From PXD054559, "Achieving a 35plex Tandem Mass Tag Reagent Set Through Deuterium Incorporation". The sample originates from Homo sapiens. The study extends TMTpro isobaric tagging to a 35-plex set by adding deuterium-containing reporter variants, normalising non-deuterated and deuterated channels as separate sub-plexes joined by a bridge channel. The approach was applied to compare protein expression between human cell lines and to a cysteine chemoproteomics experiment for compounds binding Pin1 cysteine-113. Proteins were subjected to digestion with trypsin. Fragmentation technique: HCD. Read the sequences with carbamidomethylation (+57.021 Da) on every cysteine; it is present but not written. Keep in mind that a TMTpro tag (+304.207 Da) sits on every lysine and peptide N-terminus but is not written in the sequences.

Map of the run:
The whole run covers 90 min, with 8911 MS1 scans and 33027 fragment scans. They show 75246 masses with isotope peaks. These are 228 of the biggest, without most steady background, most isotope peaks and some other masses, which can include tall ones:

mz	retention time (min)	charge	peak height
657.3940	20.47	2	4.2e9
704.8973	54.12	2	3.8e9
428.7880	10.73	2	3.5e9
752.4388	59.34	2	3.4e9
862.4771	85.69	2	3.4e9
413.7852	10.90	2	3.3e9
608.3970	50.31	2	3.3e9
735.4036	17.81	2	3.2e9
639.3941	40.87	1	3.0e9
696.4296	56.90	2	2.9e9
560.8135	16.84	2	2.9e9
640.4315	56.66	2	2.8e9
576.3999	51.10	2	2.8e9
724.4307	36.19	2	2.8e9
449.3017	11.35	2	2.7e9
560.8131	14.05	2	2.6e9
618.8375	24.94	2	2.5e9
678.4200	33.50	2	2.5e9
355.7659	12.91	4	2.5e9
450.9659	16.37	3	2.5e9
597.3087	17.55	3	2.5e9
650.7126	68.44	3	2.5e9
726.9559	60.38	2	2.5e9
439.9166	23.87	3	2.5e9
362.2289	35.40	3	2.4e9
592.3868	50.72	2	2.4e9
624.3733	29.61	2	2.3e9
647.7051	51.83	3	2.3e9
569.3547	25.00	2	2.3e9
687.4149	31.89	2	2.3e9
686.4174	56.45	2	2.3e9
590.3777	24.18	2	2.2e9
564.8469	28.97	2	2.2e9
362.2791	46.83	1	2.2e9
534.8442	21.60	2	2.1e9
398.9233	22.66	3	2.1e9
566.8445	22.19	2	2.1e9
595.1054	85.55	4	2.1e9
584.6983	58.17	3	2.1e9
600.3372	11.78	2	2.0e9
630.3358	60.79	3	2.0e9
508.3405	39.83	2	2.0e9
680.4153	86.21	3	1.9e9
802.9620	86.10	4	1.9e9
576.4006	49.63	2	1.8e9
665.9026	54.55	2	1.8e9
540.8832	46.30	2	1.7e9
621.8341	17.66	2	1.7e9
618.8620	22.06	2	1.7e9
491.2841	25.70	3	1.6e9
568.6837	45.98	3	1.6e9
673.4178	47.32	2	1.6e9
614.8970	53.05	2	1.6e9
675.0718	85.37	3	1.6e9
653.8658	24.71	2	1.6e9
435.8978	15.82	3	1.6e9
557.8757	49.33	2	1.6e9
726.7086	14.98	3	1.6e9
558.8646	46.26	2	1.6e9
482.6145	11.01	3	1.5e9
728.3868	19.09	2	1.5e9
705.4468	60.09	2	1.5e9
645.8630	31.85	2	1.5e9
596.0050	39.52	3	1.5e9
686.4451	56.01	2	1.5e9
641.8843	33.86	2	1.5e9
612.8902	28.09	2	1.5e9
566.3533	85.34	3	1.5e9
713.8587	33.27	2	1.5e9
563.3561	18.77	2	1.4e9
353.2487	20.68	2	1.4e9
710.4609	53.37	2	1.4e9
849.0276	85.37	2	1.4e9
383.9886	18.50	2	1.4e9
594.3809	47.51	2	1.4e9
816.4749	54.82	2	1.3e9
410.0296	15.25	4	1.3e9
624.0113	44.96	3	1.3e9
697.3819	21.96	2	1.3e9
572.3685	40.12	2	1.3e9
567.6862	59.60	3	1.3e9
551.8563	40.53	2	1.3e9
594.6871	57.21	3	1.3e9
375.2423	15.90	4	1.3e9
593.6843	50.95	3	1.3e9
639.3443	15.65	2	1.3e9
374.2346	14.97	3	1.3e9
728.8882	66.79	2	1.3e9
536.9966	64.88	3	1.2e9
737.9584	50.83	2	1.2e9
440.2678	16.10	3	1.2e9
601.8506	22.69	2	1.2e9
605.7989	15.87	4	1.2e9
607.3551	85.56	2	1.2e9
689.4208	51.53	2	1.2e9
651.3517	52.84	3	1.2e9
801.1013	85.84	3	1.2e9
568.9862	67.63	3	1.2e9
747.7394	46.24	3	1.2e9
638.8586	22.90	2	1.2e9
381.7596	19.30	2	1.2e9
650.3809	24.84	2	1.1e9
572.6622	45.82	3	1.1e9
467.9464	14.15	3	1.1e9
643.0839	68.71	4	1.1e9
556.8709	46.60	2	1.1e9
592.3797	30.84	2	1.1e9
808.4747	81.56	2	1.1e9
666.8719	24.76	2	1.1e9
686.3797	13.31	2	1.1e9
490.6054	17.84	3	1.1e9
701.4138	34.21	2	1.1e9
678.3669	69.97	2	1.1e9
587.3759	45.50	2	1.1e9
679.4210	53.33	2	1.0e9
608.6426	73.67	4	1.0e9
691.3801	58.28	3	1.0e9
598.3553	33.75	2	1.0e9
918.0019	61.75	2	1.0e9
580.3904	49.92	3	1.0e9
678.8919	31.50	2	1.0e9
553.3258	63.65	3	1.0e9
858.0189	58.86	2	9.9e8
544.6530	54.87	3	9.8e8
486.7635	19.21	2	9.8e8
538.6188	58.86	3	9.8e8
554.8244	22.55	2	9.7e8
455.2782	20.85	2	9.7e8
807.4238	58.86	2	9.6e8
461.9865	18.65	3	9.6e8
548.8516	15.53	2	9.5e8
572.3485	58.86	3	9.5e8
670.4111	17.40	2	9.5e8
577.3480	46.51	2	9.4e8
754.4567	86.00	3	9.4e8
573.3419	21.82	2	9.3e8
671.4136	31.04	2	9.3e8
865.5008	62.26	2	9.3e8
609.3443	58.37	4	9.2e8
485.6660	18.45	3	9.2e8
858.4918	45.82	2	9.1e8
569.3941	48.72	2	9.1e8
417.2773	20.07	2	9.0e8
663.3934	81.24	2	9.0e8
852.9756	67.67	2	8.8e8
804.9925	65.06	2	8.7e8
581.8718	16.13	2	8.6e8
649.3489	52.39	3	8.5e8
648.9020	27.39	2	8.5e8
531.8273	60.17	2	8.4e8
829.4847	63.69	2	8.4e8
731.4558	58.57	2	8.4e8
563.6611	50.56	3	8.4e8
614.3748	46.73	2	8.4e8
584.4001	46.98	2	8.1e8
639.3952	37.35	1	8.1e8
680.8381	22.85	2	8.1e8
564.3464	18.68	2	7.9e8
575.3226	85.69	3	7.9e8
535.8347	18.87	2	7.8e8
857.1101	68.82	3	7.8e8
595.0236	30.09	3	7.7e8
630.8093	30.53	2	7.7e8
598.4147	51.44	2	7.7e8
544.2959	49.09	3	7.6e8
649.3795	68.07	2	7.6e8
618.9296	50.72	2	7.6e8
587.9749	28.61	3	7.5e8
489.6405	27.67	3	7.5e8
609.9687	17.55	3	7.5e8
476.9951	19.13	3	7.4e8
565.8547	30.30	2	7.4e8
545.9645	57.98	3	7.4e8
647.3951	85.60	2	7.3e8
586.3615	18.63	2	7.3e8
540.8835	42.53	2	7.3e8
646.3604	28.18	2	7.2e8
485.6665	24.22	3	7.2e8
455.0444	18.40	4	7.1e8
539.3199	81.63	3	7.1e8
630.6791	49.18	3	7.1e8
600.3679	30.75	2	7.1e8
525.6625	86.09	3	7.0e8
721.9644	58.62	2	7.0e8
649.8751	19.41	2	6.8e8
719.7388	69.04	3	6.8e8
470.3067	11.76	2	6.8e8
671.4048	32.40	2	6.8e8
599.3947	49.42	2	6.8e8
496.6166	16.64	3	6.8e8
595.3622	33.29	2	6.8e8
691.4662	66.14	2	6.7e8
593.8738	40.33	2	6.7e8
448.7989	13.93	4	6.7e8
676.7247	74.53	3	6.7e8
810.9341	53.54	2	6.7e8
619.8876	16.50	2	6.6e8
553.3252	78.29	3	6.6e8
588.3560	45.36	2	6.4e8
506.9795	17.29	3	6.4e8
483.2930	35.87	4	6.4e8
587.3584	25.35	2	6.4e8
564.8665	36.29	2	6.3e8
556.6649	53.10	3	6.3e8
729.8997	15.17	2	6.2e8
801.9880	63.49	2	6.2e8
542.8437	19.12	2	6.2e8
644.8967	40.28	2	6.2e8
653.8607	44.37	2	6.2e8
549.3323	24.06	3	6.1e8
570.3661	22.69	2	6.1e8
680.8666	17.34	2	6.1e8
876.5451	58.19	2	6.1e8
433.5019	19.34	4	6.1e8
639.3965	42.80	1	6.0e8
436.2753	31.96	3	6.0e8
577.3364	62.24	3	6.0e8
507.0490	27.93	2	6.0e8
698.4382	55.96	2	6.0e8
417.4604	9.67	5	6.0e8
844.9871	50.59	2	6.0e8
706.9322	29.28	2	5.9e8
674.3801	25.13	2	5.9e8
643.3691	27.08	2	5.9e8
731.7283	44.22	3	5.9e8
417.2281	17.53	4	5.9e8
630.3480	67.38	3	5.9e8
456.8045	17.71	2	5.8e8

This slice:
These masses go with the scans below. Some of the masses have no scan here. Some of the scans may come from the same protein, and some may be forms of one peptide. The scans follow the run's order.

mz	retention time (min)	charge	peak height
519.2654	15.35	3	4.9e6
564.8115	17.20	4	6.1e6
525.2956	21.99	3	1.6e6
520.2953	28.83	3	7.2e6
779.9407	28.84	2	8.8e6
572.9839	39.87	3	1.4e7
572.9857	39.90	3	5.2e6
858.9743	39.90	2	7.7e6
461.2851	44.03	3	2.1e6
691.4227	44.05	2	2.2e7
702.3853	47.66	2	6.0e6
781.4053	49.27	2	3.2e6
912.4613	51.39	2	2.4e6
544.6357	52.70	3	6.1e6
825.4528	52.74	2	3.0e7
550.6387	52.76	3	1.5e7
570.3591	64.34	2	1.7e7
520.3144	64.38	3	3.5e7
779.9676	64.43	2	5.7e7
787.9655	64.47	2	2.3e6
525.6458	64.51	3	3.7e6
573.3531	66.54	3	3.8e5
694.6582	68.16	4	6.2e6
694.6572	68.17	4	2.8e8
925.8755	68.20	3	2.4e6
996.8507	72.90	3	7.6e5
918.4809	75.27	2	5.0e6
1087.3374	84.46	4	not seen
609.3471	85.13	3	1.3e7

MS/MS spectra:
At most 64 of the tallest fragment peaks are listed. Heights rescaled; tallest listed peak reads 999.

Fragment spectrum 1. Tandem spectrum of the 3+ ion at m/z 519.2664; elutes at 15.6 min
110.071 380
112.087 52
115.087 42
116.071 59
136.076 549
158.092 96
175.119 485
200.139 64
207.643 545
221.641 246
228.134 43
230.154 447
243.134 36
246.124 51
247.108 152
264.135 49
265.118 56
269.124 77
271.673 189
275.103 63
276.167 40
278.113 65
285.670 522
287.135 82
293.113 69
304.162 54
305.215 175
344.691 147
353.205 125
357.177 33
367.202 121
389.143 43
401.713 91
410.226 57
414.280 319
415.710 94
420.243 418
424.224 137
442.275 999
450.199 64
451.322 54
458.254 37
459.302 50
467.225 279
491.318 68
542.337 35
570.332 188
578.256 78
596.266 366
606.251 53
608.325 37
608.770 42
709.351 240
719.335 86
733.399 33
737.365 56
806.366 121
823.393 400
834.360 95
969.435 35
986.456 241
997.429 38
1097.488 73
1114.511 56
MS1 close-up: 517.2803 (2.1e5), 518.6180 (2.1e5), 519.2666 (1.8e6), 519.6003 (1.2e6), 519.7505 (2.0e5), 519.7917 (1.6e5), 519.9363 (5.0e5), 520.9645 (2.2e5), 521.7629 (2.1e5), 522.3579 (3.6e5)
Best hit: HQYNIEYER
How sure: secure, 99%
Other contenders: none in contention
Source protein: General transcription factor IIF subunit 2 (GTF2F2, P13984)
Labelled peaks: 110.07 (Imm-H), 112.09 (Imm-R-NH3), 136.08 (Imm-Y), 158.09 (y_1-NH3), 175.12 (y_1), 200.14 (int(NI-CO)), 221.64 (b_1++), 228.13 (int(NI)), 243.13 (int(IE)), 265.12 (int(EY-CO)), 275.10 (int(EY-H2O)), 278.11 (int(YN)), 285.67 (b_2++), 287.14 (y_2-NH3), 293.11 (int(EY)), 304.16 (y_2), 305.22 (cleaved tag), 357.18 (int(NIE)), 367.20 (b_3++), 414.28 (a_1), 415.71 (b_4-NH3++), 424.22 (b_4++), 442.28 (b_1), 450.20 (y_3-NH3), 467.23 (y_3), 542.34 (a_2), 570.33 (b_2), 578.26 (y_4-H2O), 596.27 (y_4), 709.35 (y_5), 733.40 (b_3), 806.37 (y_6-NH3), 823.39 (y_6), 969.44 (y_7-NH3), 986.46 (y_7), 1097.49 (y_8-NH3), 1114.51 (y_8)

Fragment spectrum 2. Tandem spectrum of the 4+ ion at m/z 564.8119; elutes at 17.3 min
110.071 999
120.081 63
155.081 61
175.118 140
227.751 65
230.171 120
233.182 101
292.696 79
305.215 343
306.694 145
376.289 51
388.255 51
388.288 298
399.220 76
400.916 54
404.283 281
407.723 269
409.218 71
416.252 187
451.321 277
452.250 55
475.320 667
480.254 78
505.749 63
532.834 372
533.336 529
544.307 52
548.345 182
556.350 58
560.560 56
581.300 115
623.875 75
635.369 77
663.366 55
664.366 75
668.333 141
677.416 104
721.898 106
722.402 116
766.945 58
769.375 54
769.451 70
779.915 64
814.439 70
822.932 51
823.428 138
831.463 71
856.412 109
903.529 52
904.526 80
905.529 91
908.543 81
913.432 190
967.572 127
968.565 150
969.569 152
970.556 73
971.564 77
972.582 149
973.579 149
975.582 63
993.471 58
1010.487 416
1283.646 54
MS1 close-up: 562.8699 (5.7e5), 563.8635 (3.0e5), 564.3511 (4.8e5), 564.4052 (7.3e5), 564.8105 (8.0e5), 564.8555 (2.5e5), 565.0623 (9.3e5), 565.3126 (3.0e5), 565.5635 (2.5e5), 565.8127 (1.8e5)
Best hit: VAHSDKPGSTSTASFR
How sure: secure, 99%
Other contenders: none in contention
Source protein: Vesicle-associated membrane protein-associated protein A (VAPA, Q9P0L0)
Labelled peaks: 110.07 (Imm-H), 120.08 (Imm-F), 155.08 (int(PG)), 175.12 (y_1), 305.22 (cleaved tag), 306.69 (b_3++), 376.29 (a_1), 404.28 (b_1), 407.72 (b_5++), 409.22 (y_3), 416.25 (b_6+++), 475.32 (b_2), 480.25 (y_4), 505.75 (y_10++), 560.56 (prec-NH3++++), 581.30 (y_5), 623.88 (b_6++), 635.37 (int(SDK)), 668.33 (y_6), 721.90 (y_11++), 722.40 (y_11++ iso1), 769.38 (y_7), 814.44 (b_5), 822.93 (y_13++), 856.41 (y_8), 913.43 (y_9), 993.47 (y_10-NH3), 1010.49 (y_10)

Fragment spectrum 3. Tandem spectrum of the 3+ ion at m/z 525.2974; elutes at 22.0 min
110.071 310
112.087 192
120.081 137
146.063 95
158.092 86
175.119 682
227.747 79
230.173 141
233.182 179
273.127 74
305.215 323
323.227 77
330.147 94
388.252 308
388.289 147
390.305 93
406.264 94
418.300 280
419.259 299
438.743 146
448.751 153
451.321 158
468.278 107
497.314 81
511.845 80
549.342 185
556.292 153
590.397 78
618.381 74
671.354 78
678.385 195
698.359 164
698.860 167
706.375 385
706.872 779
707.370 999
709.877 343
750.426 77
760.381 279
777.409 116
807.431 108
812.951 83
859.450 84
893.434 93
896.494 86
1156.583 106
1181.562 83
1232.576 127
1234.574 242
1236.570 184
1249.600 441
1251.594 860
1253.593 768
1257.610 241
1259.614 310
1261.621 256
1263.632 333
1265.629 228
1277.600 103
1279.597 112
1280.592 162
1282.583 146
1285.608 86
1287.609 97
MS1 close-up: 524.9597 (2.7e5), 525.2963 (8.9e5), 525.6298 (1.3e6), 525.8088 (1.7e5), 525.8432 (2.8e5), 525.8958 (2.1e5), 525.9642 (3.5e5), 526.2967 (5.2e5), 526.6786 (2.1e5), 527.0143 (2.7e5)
Best hit: LMEECKR
How sure: probable, 90%
Other contenders: none in contention
Source protein: Vesicle-associated membrane protein-associated protein A (VAPA, Q9P0L0)
Labelled peaks: 112.09 (Imm-R-NH3), 158.09 (y_1-NH3), 175.12 (y_1), 305.22 (cleaved tag), 390.31 (a_1), 418.30 (b_1), 448.75 (y_4++), 549.34 (b_2), 590.40 (y_2-NH3), 678.39 (b_3), 750.43 (y_3-NH3), 807.43 (b_4), 896.49 (y_4), 1156.58 (y_6)

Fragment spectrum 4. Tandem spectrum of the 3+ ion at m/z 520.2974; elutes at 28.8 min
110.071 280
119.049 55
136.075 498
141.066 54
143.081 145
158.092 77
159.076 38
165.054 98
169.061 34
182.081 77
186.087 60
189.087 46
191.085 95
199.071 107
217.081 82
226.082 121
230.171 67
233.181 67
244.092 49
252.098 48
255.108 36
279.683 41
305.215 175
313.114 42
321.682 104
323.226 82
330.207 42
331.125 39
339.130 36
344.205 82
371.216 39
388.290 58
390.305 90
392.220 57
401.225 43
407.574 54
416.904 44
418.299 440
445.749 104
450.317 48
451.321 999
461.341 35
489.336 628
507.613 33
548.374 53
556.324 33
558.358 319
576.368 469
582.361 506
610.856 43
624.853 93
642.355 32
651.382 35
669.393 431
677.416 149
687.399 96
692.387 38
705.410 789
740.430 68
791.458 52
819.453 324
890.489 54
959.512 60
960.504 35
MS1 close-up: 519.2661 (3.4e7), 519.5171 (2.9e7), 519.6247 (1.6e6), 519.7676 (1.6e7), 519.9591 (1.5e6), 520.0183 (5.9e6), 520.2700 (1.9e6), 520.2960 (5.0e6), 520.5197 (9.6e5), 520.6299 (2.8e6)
Best hit: LASENASMK
How sure: secure, 99%
Other contenders: none in contention
Source protein: Transcription factor MafG (MAFG, O15525)
Labelled peaks: 141.07 (int(AS-H2O)), 158.09 (int(NA-CO)), 159.08 (int(AS)), 186.09 (int(NA)), 189.09 (int(SE-CO)), 199.07 (int(SE-H2O)), 217.08 (int(SE)), 226.08 (int(EN-H2O)), 244.09 (int(EN)), 305.22 (cleaved tag), 313.11 (int(SEN-H2O)), 331.13 (int(SEN)), 390.31 (a_1), 418.30 (b_1), 451.32 (y_1), 461.34 (a_2), 489.34 (b_2), 548.37 (a_3), 558.36 (b_3-H2O), 576.37 (b_3), 582.36 (y_2), 651.38 (y_3-H2O), 669.39 (y_3), 677.42 (a_4), 687.40 (b_4-H2O), 705.41 (b_4), 740.43 (y_4), 791.46 (a_5), 819.45 (b_5), 890.49 (b_6), 959.51 (b_7-H2O), 960.50 (b_7-NH3)

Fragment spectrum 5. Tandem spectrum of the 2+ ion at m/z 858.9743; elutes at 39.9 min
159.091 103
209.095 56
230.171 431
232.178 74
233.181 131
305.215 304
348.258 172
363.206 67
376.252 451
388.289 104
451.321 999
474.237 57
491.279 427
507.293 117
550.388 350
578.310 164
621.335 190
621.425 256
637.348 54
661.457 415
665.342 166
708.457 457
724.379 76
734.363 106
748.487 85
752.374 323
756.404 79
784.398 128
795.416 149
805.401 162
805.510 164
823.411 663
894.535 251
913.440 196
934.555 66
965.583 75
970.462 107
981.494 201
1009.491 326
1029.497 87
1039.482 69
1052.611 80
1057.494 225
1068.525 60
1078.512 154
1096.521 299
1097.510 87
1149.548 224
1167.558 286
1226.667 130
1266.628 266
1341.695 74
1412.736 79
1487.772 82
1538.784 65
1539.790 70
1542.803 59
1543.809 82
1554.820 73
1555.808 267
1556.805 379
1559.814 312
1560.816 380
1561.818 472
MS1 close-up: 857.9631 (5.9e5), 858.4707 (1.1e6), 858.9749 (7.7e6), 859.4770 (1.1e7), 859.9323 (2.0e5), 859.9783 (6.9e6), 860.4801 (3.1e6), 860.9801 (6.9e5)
Best hit: ADSSSAWSAVK
How sure: secure, 99%
Other contenders: none in contention
Source protein: E3 ubiquitin-protein ligase E3D (UBE3D, Q7Z6J8)
Labelled peaks: 159.09 (Imm-W), 305.22 (cleaved tag), 348.26 (a_1), 376.25 (b_1), 451.32 (y_1), 491.28 (b_2), 550.39 (y_2), 578.31 (b_3), 621.43 (y_3), 637.35 (a_4), 665.34 (b_4), 708.46 (y_4), 724.38 (a_5), 734.36 (b_5-H2O), 752.37 (b_5), 795.42 (a_6), 805.40 (b_6-H2O), 823.41 (b_6), 894.54 (y_5), 981.49 (a_7), 1009.49 (b_7), 1052.61 (y_7), 1068.53 (a_8), 1078.51 (b_8-H2O), 1096.52 (b_8), 1149.55 (b_9-H2O), 1167.56 (b_9), 1226.67 (y_9), 1266.63 (b_10), 1341.70 (y_10)

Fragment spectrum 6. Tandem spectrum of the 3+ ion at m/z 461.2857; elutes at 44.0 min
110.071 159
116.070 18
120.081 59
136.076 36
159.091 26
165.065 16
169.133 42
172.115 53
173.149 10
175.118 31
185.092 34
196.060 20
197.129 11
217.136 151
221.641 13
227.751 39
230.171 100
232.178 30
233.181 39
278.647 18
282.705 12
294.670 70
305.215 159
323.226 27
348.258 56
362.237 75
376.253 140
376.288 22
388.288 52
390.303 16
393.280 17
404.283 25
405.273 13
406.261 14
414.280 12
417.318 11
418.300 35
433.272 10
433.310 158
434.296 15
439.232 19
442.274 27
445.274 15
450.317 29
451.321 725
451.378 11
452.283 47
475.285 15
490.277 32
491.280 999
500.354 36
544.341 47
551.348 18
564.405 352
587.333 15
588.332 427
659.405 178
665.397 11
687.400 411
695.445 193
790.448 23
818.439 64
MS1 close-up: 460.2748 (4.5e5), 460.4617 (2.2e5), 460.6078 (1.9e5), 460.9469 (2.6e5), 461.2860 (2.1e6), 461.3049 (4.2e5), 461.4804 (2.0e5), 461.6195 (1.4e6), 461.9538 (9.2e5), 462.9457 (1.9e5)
Best hit: ADPVMIK
How sure: secure, 99%
Other contenders: none in contention
Source protein: Glutamyl-tRNA(Gln) amidotransferase subunit B, mitochondrial (GATB, O75879)
Labelled peaks: 169.13 (int(PV-CO)), 197.13 (int(PV)), 282.71 (y_2++), 305.22 (cleaved tag), 348.26 (a_1), 376.25 (b_1), 433.31 (y_1-H2O), 434.30 (y_1-NH3), 451.32 (y_1), 491.28 (b_2), 564.41 (y_2), 588.33 (b_3), 659.41 (a_4), 687.40 (b_4), 695.45 (y_3), 790.45 (a_5), 818.44 (b_5)

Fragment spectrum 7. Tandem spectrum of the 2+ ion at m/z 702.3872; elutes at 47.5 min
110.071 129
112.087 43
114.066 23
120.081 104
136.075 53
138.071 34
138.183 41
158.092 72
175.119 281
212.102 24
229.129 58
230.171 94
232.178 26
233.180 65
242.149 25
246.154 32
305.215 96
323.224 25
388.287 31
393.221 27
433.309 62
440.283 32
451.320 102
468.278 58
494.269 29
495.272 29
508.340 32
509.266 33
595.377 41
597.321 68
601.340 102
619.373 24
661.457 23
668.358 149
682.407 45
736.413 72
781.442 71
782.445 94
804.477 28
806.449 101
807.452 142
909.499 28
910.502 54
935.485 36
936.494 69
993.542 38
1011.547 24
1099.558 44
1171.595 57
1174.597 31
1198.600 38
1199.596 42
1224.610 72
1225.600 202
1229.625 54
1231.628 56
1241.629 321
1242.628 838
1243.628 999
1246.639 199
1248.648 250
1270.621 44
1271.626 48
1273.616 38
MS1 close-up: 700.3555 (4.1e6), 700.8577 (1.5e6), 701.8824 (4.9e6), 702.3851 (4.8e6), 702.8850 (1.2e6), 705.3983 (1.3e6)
Best hit: YEALQTFAR isolated at M+1
How sure: secure, 99%
Other contenders: none in contention
Source protein: Transcription factor MafG (MAFG, O15525) (or a close relative)
Labelled peaks: 112.09 (Imm-R-NH3), 120.08 (Imm-F), 136.08 (Imm-Y), 158.09 (y_1-NH3), 175.12 (y_1), 229.13 (y_2-NH3), 246.15 (y_2), 305.22 (cleaved tag), 393.22 (y_3), 440.28 (a_1), 468.28 (b_1), 494.27 (y_4), 597.32 (b_2), 668.36 (b_3), 781.44 (b_4), 782.45 (b_4 iso1), 806.45 (y_7), 807.45 (y_7 iso1), 909.50 (b_5), 910.50 (b_5 iso1), 935.49 (y_8), 936.49 (y_8 iso1)

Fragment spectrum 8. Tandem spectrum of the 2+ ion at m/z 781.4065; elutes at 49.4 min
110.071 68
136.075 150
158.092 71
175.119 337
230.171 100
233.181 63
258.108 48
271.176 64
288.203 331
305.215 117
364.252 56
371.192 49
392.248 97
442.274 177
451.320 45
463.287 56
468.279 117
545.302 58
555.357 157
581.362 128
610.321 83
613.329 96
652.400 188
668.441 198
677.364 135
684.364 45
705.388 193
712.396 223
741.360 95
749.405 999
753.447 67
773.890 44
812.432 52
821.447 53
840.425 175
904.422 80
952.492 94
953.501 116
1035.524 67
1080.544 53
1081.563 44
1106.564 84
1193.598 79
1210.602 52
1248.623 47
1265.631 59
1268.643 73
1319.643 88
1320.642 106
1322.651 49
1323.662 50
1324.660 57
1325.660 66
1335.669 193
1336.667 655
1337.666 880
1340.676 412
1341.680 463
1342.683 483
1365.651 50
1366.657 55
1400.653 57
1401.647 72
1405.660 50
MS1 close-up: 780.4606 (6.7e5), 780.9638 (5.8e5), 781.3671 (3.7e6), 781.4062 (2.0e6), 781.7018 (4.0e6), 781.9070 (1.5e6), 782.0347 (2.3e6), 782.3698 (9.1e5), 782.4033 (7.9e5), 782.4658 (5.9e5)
Best hit: SAM[+15.9949]MYIQELR
How sure: secure, 99%
Other contenders: none in contention
Source protein: Protein diaphanous homolog 1 (DIAPH1, O60610)
Labelled peaks: 136.08 (Imm-Y), 158.09 (y_1-NH3), 175.12 (y_1), 271.18 (y_2-NH3), 288.20 (y_2), 305.22 (cleaved tag), 364.25 (a_1), 392.25 (b_1), 463.29 (b_2), 545.30 (y_4), 610.32 (b_3), 677.36 (b_4-CH4SO), 741.36 (b_4), 749.41 (prec-CH4SO++), 821.45 (y_6), 840.43 (b_5-CH4SO), 904.42 (b_5), 952.49 (y_7), 1035.52 (y_8-CH4SO), 1081.56 (b_7-CH4SO), 1106.56 (y_9-CH4SO), 1210.60 (b_8-CH4SO)

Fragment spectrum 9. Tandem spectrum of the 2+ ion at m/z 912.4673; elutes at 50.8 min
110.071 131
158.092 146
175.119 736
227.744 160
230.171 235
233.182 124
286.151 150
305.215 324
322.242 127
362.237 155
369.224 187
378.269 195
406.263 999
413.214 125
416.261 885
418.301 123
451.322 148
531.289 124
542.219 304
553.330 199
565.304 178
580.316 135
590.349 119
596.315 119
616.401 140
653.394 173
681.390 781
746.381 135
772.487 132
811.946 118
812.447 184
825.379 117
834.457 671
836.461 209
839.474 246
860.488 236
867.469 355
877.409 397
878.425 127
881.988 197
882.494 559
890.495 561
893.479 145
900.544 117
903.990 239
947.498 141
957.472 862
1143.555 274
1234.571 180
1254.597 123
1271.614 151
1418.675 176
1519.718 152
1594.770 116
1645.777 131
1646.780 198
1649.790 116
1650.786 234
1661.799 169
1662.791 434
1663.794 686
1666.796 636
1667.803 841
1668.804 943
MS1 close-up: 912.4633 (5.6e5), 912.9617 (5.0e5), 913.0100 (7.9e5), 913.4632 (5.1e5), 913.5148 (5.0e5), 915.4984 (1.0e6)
Best hit: TFQWPNSQDIQR
How sure: secure, 99%
Other contenders: none in contention
Source protein: Dol-P-Glc:Glc(2)Man(9)GlcNAc(2)-PP-Dol alpha-1,2-glucosyltransferase (ALG10, Q5BKT4) (or a close relative)
Labelled peaks: 158.09 (y_1-NH3), 175.12 (y_1), 286.15 (y_2-NH3), 305.22 (cleaved tag), 378.27 (a_1), 406.26 (b_1), 416.26 (y_3), 531.29 (y_4), 542.22 (int(PNSQD)), 553.33 (b_2), 653.39 (a_3), 681.39 (b_3), 746.38 (y_6), 839.47 (a_4), 867.47 (b_4), 947.50 (b_5-NH3), 957.47 (y_8), 1143.56 (y_9), 1254.60 (y_10-NH3), 1271.61 (y_10), 1418.68 (y_11)

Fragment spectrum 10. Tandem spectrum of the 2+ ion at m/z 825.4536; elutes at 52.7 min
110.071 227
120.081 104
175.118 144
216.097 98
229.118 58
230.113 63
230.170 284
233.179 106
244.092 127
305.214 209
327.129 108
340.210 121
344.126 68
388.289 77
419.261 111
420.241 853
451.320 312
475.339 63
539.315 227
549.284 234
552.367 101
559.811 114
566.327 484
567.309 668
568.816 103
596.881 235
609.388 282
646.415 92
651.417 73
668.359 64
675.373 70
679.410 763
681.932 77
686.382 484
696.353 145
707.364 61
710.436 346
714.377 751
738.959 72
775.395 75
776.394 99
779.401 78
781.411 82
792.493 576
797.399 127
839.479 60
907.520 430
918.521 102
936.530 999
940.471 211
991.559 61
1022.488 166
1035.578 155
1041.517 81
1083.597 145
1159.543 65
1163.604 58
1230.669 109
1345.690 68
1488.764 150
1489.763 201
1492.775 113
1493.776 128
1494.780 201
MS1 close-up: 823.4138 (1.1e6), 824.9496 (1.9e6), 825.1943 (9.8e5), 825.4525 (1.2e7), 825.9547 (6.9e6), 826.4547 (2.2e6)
Best hit: DFFPETGTK
How sure: secure, 99%
Other contenders: none in contention
Source protein: Tyrosine--tRNA ligase, mitochondrial (YARS2, Q9Y2Z4)
Labelled peaks: 120.08 (Imm-F), 305.21 (cleaved tag), 420.24 (b_1), 451.32 (y_1), 539.32 (a_2), 552.37 (y_2), 567.31 (b_2), 609.39 (y_3), 686.38 (a_3), 710.44 (y_4), 714.38 (b_3), 839.48 (y_5), 918.52 (y_6-H2O), 936.53 (y_6), 940.47 (b_5), 1041.52 (b_6), 1083.60 (y_7), 1230.67 (y_8)

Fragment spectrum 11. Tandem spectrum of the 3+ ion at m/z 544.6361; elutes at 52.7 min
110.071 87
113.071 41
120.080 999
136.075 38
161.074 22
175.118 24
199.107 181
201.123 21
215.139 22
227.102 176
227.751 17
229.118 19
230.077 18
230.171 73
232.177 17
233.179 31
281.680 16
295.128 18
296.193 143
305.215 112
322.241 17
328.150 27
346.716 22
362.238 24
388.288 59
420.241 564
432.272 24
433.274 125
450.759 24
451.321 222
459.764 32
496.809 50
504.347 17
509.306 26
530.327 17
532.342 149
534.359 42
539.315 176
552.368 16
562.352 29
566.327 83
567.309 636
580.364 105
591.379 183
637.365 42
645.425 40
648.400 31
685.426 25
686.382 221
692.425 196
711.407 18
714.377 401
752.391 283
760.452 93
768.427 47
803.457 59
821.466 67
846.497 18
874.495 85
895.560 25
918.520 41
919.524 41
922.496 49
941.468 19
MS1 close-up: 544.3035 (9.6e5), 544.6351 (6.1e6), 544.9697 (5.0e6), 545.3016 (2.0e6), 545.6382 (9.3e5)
Against scan 10, the neutral mass is about 18.01 Da lighter. Recurring here: scan 10's b_1, b_2, b_3 and y_1. Shifted by that mass: scan 10's y_2 to 534.36, y_3 to 591.38, y_4 to 692.43, y_5 to 821.47, y_6 to 918.52.
Best hit: DFFPETGT[-18.0106]K
How sure: probable, 85%
Other contenders: anything else (outside chance, 15%)
Source protein: Tyrosine--tRNA ligase, mitochondrial (YARS2, Q9Y2Z4)
Labelled peaks: 120.08 (Imm-F), 199.11 (int(PE-CO)), 227.10 (int(PE)), 296.19 (y_3++), 305.22 (cleaved tag), 328.15 (int(PET)), 346.72 (y_4++), 420.24 (b_1), 450.76 (y_6-H2O++), 451.32 (y_1), 459.76 (y_6++), 534.36 (y_2), 539.32 (a_2), 567.31 (b_2), 591.38 (y_3), 686.38 (a_3), 692.43 (y_4), 714.38 (b_3), 803.46 (y_5-H2O), 821.47 (y_5), 918.52 (y_6), 919.52 (y_6 iso1)

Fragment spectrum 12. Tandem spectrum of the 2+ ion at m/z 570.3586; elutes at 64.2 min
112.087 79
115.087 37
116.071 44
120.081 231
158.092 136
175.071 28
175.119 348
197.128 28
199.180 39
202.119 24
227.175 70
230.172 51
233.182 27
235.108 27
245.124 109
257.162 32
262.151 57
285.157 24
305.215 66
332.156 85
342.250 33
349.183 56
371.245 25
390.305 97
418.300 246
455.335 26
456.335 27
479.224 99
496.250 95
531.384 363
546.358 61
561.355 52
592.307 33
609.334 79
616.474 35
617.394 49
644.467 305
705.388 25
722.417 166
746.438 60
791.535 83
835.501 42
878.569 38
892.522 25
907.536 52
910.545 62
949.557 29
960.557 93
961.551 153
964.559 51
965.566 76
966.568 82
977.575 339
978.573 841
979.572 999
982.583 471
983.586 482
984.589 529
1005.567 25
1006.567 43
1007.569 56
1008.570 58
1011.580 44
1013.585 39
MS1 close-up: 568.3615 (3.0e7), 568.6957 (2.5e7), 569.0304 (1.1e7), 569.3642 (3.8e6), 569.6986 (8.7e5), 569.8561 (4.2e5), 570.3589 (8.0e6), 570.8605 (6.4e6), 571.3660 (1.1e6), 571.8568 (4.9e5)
Best hit: ILIFSSR
How sure: secure, 99%
Other contenders: none in contention
Source protein: Ribosome biogenesis protein BRX1 homolog (BRIX1, Q8TDN6)
Labelled peaks: 112.09 (Imm-R-NH3), 120.08 (Imm-F), 158.09 (y_1-NH3), 175.12 (y_1), 245.12 (y_2-NH3), 262.15 (y_2), 305.22 (cleaved tag), 332.16 (y_3-NH3), 349.18 (y_3), 390.31 (a_1), 418.30 (b_1), 479.22 (y_4-NH3), 496.25 (y_4), 531.38 (b_2), 561.36 (prec-H2O++), 592.31 (y_5-NH3), 609.33 (y_5), 616.47 (a_3), 644.47 (b_3), 705.39 (y_6-NH3), 722.42 (y_6), 791.54 (b_4), 878.57 (b_5)

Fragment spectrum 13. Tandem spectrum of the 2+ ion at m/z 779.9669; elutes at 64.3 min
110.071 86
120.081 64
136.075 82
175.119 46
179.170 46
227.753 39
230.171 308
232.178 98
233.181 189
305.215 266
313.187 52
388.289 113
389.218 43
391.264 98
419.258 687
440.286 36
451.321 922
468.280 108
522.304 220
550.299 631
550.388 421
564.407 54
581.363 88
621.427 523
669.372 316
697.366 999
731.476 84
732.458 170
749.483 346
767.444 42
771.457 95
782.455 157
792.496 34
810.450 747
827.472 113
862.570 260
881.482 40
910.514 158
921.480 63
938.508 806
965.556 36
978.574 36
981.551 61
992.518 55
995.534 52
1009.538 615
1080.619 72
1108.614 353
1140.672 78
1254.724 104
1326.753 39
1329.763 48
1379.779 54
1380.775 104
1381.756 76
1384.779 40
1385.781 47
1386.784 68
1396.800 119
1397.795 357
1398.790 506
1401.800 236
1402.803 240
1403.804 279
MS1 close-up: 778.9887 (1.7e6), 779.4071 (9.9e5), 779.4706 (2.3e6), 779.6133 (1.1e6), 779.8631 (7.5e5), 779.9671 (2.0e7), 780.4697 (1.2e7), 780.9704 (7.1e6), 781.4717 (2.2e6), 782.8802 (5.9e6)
Best hit: NMFLQAVK
How sure: secure, 99%
Other contenders: none in contention
Source protein: Protein diaphanous homolog 1 (DIAPH1, O60610)
Labelled peaks: 120.08 (Imm-F), 305.22 (cleaved tag), 313.19 (int(LQA)), 389.22 (int(FLQ)), 391.26 (a_1), 419.26 (b_1), 451.32 (y_1), 522.30 (a_2), 550.30 (b_2), 550.39 (y_2), 621.43 (y_3), 669.37 (a_3), 697.37 (b_3), 731.48 (y_4-H2O), 732.46 (y_4-NH3), 749.48 (y_4), 771.46 (prec-NH3++), 782.46 (a_4), 810.45 (b_4), 862.57 (y_5), 910.51 (a_5), 921.48 (b_5-NH3), 938.51 (b_5), 981.55 (a_6), 992.52 (b_6-NH3), 1009.54 (b_6), 1080.62 (a_7), 1108.61 (b_7), 1140.67 (y_7)

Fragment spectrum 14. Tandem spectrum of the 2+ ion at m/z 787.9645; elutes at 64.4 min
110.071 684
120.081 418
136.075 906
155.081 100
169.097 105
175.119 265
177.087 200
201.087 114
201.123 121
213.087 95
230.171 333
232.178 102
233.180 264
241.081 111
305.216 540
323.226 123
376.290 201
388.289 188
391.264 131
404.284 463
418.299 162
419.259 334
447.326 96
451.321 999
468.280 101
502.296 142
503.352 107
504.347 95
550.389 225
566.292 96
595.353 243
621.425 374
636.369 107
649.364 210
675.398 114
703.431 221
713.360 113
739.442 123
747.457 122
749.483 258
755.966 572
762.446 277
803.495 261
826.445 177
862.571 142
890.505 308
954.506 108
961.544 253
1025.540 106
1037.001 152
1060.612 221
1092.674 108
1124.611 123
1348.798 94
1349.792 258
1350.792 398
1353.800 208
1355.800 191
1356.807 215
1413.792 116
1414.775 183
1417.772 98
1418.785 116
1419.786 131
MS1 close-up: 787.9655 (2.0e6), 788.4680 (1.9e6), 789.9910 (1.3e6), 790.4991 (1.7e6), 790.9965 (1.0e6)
Relative to scan 13, this peptide measures about 16.00 Da heavier. Shared peaks include scan 13's b_1, y_1, y_2, y_3, y_4 and y_5. Moved by the same mass: scan 13's b_2 to 566.29, b_3 to 713.36, b_4 to 826.45, b_5 to 954.51, b_6 to 1025.54.
Best hit: NM[+15.9949]FLQAVK
How sure: secure, 99%
Other contenders: none in contention
Source protein: Protein diaphanous homolog 1 (DIAPH1, O60610)
Labelled peaks: 120.08 (Imm-F), 305.22 (cleaved tag), 391.26 (a_1), 419.26 (b_1), 451.32 (y_1), 502.30 (b_2-CH4SO), 550.39 (y_2), 566.29 (b_2), 621.43 (y_3), 649.36 (b_3-CH4SO), 713.36 (b_3), 749.48 (y_4), 755.97 (prec-CH4SO++), 762.45 (b_4-CH4SO), 826.45 (b_4), 862.57 (y_5), 890.51 (b_5-CH4SO), 954.51 (b_5), 961.54 (b_6-CH4SO), 1025.54 (b_6), 1060.61 (b_7-CH4SO), 1092.67 (y_7-CH4SO), 1124.61 (b_7)

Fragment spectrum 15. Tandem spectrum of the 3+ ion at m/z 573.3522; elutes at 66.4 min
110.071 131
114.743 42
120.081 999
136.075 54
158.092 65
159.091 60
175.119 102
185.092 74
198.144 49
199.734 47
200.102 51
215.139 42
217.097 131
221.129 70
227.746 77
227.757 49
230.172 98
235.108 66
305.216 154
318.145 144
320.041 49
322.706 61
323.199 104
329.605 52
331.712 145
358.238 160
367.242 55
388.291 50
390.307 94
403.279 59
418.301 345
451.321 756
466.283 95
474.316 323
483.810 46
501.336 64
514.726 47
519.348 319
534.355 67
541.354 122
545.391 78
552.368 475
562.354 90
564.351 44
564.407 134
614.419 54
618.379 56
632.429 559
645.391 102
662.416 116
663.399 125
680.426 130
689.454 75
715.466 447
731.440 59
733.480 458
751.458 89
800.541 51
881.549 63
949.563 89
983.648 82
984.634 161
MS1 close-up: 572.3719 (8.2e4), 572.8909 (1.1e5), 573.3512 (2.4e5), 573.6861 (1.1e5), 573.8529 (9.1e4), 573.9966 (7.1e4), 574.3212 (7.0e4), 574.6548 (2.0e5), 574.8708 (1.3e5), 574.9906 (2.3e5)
Best hit: LTLTFSAQTK
How sure: secure, 99%
Other contenders: none in contention
Source protein: Protein diaphanous homolog 1 (DIAPH1, O60610)
Labelled peaks: 120.08 (Imm-F), 200.10 (int(AQ)), 215.14 (int(TL)), 217.10 (int(FS-H2O)), 235.11 (int(FS)), 305.22 (cleaved tag), 331.71 (y_3-H2O++), 390.31 (a_1), 418.30 (b_1), 451.32 (y_1), 501.34 (b_2-H2O), 519.35 (b_2), 534.36 (y_2-H2O), 552.37 (y_2), 614.42 (b_3-H2O), 632.43 (b_3), 662.42 (y_3-H2O), 663.40 (y_3-NH3), 680.43 (y_3), 715.47 (b_4-H2O), 733.48 (b_4), 751.46 (y_4), 949.56 (b_6-H2O)

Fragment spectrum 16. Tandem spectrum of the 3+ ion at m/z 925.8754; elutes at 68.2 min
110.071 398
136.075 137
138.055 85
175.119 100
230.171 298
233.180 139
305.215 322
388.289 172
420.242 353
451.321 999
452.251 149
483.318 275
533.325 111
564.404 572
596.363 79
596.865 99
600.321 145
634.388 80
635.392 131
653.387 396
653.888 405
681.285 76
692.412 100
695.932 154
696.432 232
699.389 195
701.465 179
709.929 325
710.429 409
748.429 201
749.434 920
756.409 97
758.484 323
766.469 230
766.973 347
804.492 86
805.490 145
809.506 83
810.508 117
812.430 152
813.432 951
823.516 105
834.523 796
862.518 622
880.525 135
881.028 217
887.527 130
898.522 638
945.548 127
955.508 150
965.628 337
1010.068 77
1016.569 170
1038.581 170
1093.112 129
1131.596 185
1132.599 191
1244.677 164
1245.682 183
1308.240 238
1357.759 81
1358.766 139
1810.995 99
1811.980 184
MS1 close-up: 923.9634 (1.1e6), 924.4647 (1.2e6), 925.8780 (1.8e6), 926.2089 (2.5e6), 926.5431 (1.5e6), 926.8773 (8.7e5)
Best hit: DLKPENILLDEEGHIK
How sure: secure, 99%
Other contenders: none in contention
Source protein: Ribosomal protein S6 kinase alpha-1 (RPS6KA1, Q15418) (or a close relative)
Labelled peaks: 110.07 (Imm-H), 305.22 (cleaved tag), 420.24 (b_1), 451.32 (y_1), 483.32 (b_3++), 533.33 (b_2), 564.40 (y_2), 596.36 (b_5++), 596.87 (b_5++ iso1), 653.39 (b_6++), 653.89 (b_6++ iso1), 701.47 (y_3), 709.93 (b_7++), 710.43 (b_7++ iso1), 748.43 (y_14+++), 758.48 (y_4), 766.47 (b_8++), 766.97 (b_8++ iso1), 880.53 (b_10++), 881.03 (b_10++ iso1), 887.53 (y_5), 965.63 (b_3), 1016.57 (y_6), 1131.60 (y_7), 1132.60 (y_7 iso1), 1244.68 (y_8), 1245.68 (y_8 iso1), 1357.76 (y_9), 1811.00 (y_13)

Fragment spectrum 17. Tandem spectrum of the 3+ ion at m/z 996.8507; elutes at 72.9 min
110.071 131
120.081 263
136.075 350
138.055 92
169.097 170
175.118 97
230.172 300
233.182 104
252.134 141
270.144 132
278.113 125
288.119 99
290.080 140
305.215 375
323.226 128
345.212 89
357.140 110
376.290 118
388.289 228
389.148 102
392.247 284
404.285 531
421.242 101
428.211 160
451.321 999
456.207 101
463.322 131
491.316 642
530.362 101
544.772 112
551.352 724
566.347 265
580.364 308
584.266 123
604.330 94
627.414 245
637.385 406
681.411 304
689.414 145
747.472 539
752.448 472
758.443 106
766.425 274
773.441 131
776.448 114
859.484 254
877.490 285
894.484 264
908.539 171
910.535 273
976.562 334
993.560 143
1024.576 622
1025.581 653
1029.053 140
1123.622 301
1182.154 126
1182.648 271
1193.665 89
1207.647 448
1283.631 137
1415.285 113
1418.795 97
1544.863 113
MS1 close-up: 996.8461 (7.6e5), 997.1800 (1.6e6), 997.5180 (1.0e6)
Best hit: VFPVYNPATGEQVCEVQEADK
How sure: secure, 99%
Other contenders: none in contention
Source protein: Retinal dehydrogenase 2 (ALDH1A2, O94788)
Labelled peaks: 120.08 (Imm-F), 136.08 (Imm-Y), 252.13 (int(PAT-H2O)), 270.14 (int(PAT)), 288.12 (int(TGE)), 305.22 (cleaved tag), 376.29 (a_1), 389.15 (int(VCE)), 404.29 (b_1), 428.21 (int(VQEA)), 451.32 (y_1), 456.21 (int(PATGE)), 551.35 (b_2), 566.35 (y_2), 584.27 (int(PATGEQ)), 637.39 (y_3), 747.47 (b_4), 766.43 (y_4), 894.48 (y_5), 910.54 (b_5), 993.56 (y_6), 1024.58 (b_6), 1025.58 (b_6 iso1)

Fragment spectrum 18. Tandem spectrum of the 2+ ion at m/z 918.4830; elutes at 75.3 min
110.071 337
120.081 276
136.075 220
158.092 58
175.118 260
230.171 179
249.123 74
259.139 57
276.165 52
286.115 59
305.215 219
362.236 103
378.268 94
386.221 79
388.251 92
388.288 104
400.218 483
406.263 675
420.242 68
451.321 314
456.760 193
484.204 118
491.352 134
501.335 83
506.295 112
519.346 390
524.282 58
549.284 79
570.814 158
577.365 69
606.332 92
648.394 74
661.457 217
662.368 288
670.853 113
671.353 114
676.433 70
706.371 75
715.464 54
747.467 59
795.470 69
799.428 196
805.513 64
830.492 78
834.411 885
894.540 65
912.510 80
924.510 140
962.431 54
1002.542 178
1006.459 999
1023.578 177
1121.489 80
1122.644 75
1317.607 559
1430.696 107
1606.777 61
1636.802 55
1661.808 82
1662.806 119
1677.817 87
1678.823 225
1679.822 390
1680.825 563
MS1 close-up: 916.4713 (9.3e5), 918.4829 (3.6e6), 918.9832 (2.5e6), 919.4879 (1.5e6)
Best hit: TIPVDGDYFTFTR
How sure: secure, 99%
Other contenders: none in contention
Source protein: Retinal dehydrogenase 2 (ALDH1A2, O94788)
Labelled peaks: 120.08 (Imm-F), 136.08 (Imm-Y), 158.09 (y_1-NH3), 175.12 (y_1), 249.12 (int(FT)), 259.14 (y_2-NH3), 276.17 (y_2), 305.22 (cleaved tag), 378.27 (a_1), 406.26 (b_1), 484.20 (int(PVDGD)), 491.35 (a_2), 501.34 (b_2-H2O), 519.35 (b_2), 524.28 (y_4), 671.35 (y_5), 715.46 (b_4), 830.49 (b_5), 834.41 (y_6), 1002.54 (b_7), 1006.46 (y_8), 1121.49 (y_9), 1317.61 (y_11), 1430.70 (y_12)

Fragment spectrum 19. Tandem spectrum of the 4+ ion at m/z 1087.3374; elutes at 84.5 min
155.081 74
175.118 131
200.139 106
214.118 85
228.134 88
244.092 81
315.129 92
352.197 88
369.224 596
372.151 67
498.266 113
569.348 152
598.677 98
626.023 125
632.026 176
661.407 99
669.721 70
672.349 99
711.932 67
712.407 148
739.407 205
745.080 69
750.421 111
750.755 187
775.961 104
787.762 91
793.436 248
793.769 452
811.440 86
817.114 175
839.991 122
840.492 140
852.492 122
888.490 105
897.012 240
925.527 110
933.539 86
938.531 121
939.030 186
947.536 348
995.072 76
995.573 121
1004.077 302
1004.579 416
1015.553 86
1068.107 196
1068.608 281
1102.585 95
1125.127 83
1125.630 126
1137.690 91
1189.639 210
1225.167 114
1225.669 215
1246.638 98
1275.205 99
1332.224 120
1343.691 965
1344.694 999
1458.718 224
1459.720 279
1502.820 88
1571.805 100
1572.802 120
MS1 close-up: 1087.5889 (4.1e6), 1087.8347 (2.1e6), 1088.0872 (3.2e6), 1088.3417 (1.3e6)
Best hit: KREDAITQQNTIQNEAVNLLDPGSSYLLQEPPR
How sure: secure, 99%
Other contenders: none in contention
Source protein: PRKC apoptosis WT1 regulator protein (PAWR, Q96IZ0)
Labelled peaks: 155.08 (int(PG)), 175.12 (y_1), 200.14 (int(NL-CO)), 214.12 (int(VN)), 228.13 (int(NL)), 244.09 (int(NE)), 315.13 (int(NEA)), 352.20 (y_3-NH3), 369.22 (y_3), 372.15 (int(QNE)), 498.27 (y_4), 569.35 (b_4++), 632.03 (b_11+++), 661.41 (b_6++), 669.72 (b_12+++), 672.35 (y_12++), 711.93 (b_7++), 712.41 (b_13+++), 739.41 (y_6), 750.42 (b_14+++), 750.76 (b_14+++ iso1), 775.96 (b_8++), 793.44 (b_15+++), 793.77 (b_15+++ iso1), 817.11 (b_16+++), 839.99 (b_9++), 840.49 (b_9++ iso1), 852.49 (y_7), 888.49 (b_10-NH3++), 897.01 (b_10++), 938.53 (b_11-H2O++), 939.03 (b_11-NH3++), 947.54 (b_11++), 995.07 (b_12-H2O++), 995.57 (b_12-NH3++), 1004.08 (b_12++), 1004.58 (b_12++ iso1), 1015.55 (y_8), 1068.11 (b_13++), 1068.61 (b_13++ iso1), 1102.59 (y_9), 1125.13 (b_14++), 1125.63 (b_14++ iso1), 1137.69 (b_4), 1225.17 (b_16++), 1225.67 (b_16++ iso1), 1246.64 (y_11), 1343.69 (y_12), 1344.69 (y_12 iso1), 1458.72 (y_13), 1459.72 (y_13 iso1), 1571.81 (y_14), 1572.80 (y_14 iso1)

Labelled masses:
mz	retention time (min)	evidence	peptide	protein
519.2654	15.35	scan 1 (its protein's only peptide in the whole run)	HQYNIEYER	GTF2F2 (rests on one peptide)
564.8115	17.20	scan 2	VAHSDKPGSTSTASFR	VAPA
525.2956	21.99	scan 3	LMEECKR	VAPA
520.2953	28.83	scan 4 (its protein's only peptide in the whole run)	LASENASMK	MAFG (rests on one peptide)
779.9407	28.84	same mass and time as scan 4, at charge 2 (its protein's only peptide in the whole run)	LASENASMK	MAFG (rests on one peptide)
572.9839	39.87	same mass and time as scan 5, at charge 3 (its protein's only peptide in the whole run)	ADSSSAWSAVK	UBE3D (rests on one peptide)
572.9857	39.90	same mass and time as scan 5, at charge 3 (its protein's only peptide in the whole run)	ADSSSAWSAVK	UBE3D (rests on one peptide)
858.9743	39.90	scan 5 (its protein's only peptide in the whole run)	ADSSSAWSAVK	UBE3D (rests on one peptide)
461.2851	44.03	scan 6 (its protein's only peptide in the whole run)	ADPVMIK	GATB (rests on one peptide)
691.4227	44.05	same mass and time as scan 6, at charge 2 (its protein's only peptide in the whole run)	ADPVMIK	GATB (rests on one peptide)
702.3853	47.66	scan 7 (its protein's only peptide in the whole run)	YEALQTFAR isolated at M+1	MAFG (or a close relative) (rests on one peptide)
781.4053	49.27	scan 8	SAM[+15.9949]MYIQELR	DIAPH1
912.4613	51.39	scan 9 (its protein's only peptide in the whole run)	TFQWPNSQDIQR	ALG10 (or a close relative) (rests on one peptide)
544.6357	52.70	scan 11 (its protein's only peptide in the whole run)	DFFPETGT[-18.0106]K	YARS2 (rests on one peptide)
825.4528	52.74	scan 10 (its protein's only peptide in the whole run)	DFFPETGTK	YARS2 (rests on one peptide)
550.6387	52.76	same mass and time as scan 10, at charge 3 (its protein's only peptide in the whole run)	DFFPETGTK	YARS2 (rests on one peptide)
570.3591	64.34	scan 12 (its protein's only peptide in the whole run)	ILIFSSR	BRIX1 (rests on one peptide)
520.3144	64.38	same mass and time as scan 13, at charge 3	NMFLQAVK	DIAPH1
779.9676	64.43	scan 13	NMFLQAVK	DIAPH1
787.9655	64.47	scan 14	NM[+15.9949]FLQAVK	DIAPH1
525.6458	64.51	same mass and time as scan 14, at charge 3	NM[+15.9949]FLQAVK	DIAPH1
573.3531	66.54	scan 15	LTLTFSAQTK	DIAPH1
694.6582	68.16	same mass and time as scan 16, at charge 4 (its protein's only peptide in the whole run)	DLKPENILLDEEGHIK	RPS6KA1 (or a close relative) (rests on one peptide)
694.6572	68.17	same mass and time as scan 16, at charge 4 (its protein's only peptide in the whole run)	DLKPENILLDEEGHIK	RPS6KA1 (or a close relative) (rests on one peptide)
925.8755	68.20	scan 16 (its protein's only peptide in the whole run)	DLKPENILLDEEGHIK	RPS6KA1 (or a close relative) (rests on one peptide)
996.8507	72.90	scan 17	VFPVYNPATGEQVCEVQEADK	ALDH1A2
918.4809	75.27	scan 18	TIPVDGDYFTFTR	ALDH1A2
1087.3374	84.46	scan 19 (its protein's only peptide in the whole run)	KREDAITQQNTIQNEAVNLLDPGSSYLLQEPPR	PAWR (rests on one peptide)
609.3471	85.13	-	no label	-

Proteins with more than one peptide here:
- Scans 2 and 3: 2 peptides of Vesicle-associated membrane protein-associated protein A (VAPA, Q9P0L0). These scans cover residues 175-181 and 206-221 of its 249 residues.
- Scans 4 and 7: 2 peptides of Transcription factor MafG (MAFG, O15525). These scans cover residues 93-101 and 111-119 of its 162 residues. 1 of the peptides could also come from a close relative.
- Scans 8, 13, 14 and 15: 3 peptides of Protein diaphanous homolog 1 (DIAPH1, O60610). These scans cover residues 144-153, 815-824 and 1143-1150 of its 1272 residues.
- Scans 17 and 18: 2 peptides of Retinal dehydrogenase 2 (ALDH1A2, O94788). These scans cover residues 54-74 and 161-173 of its 518 residues.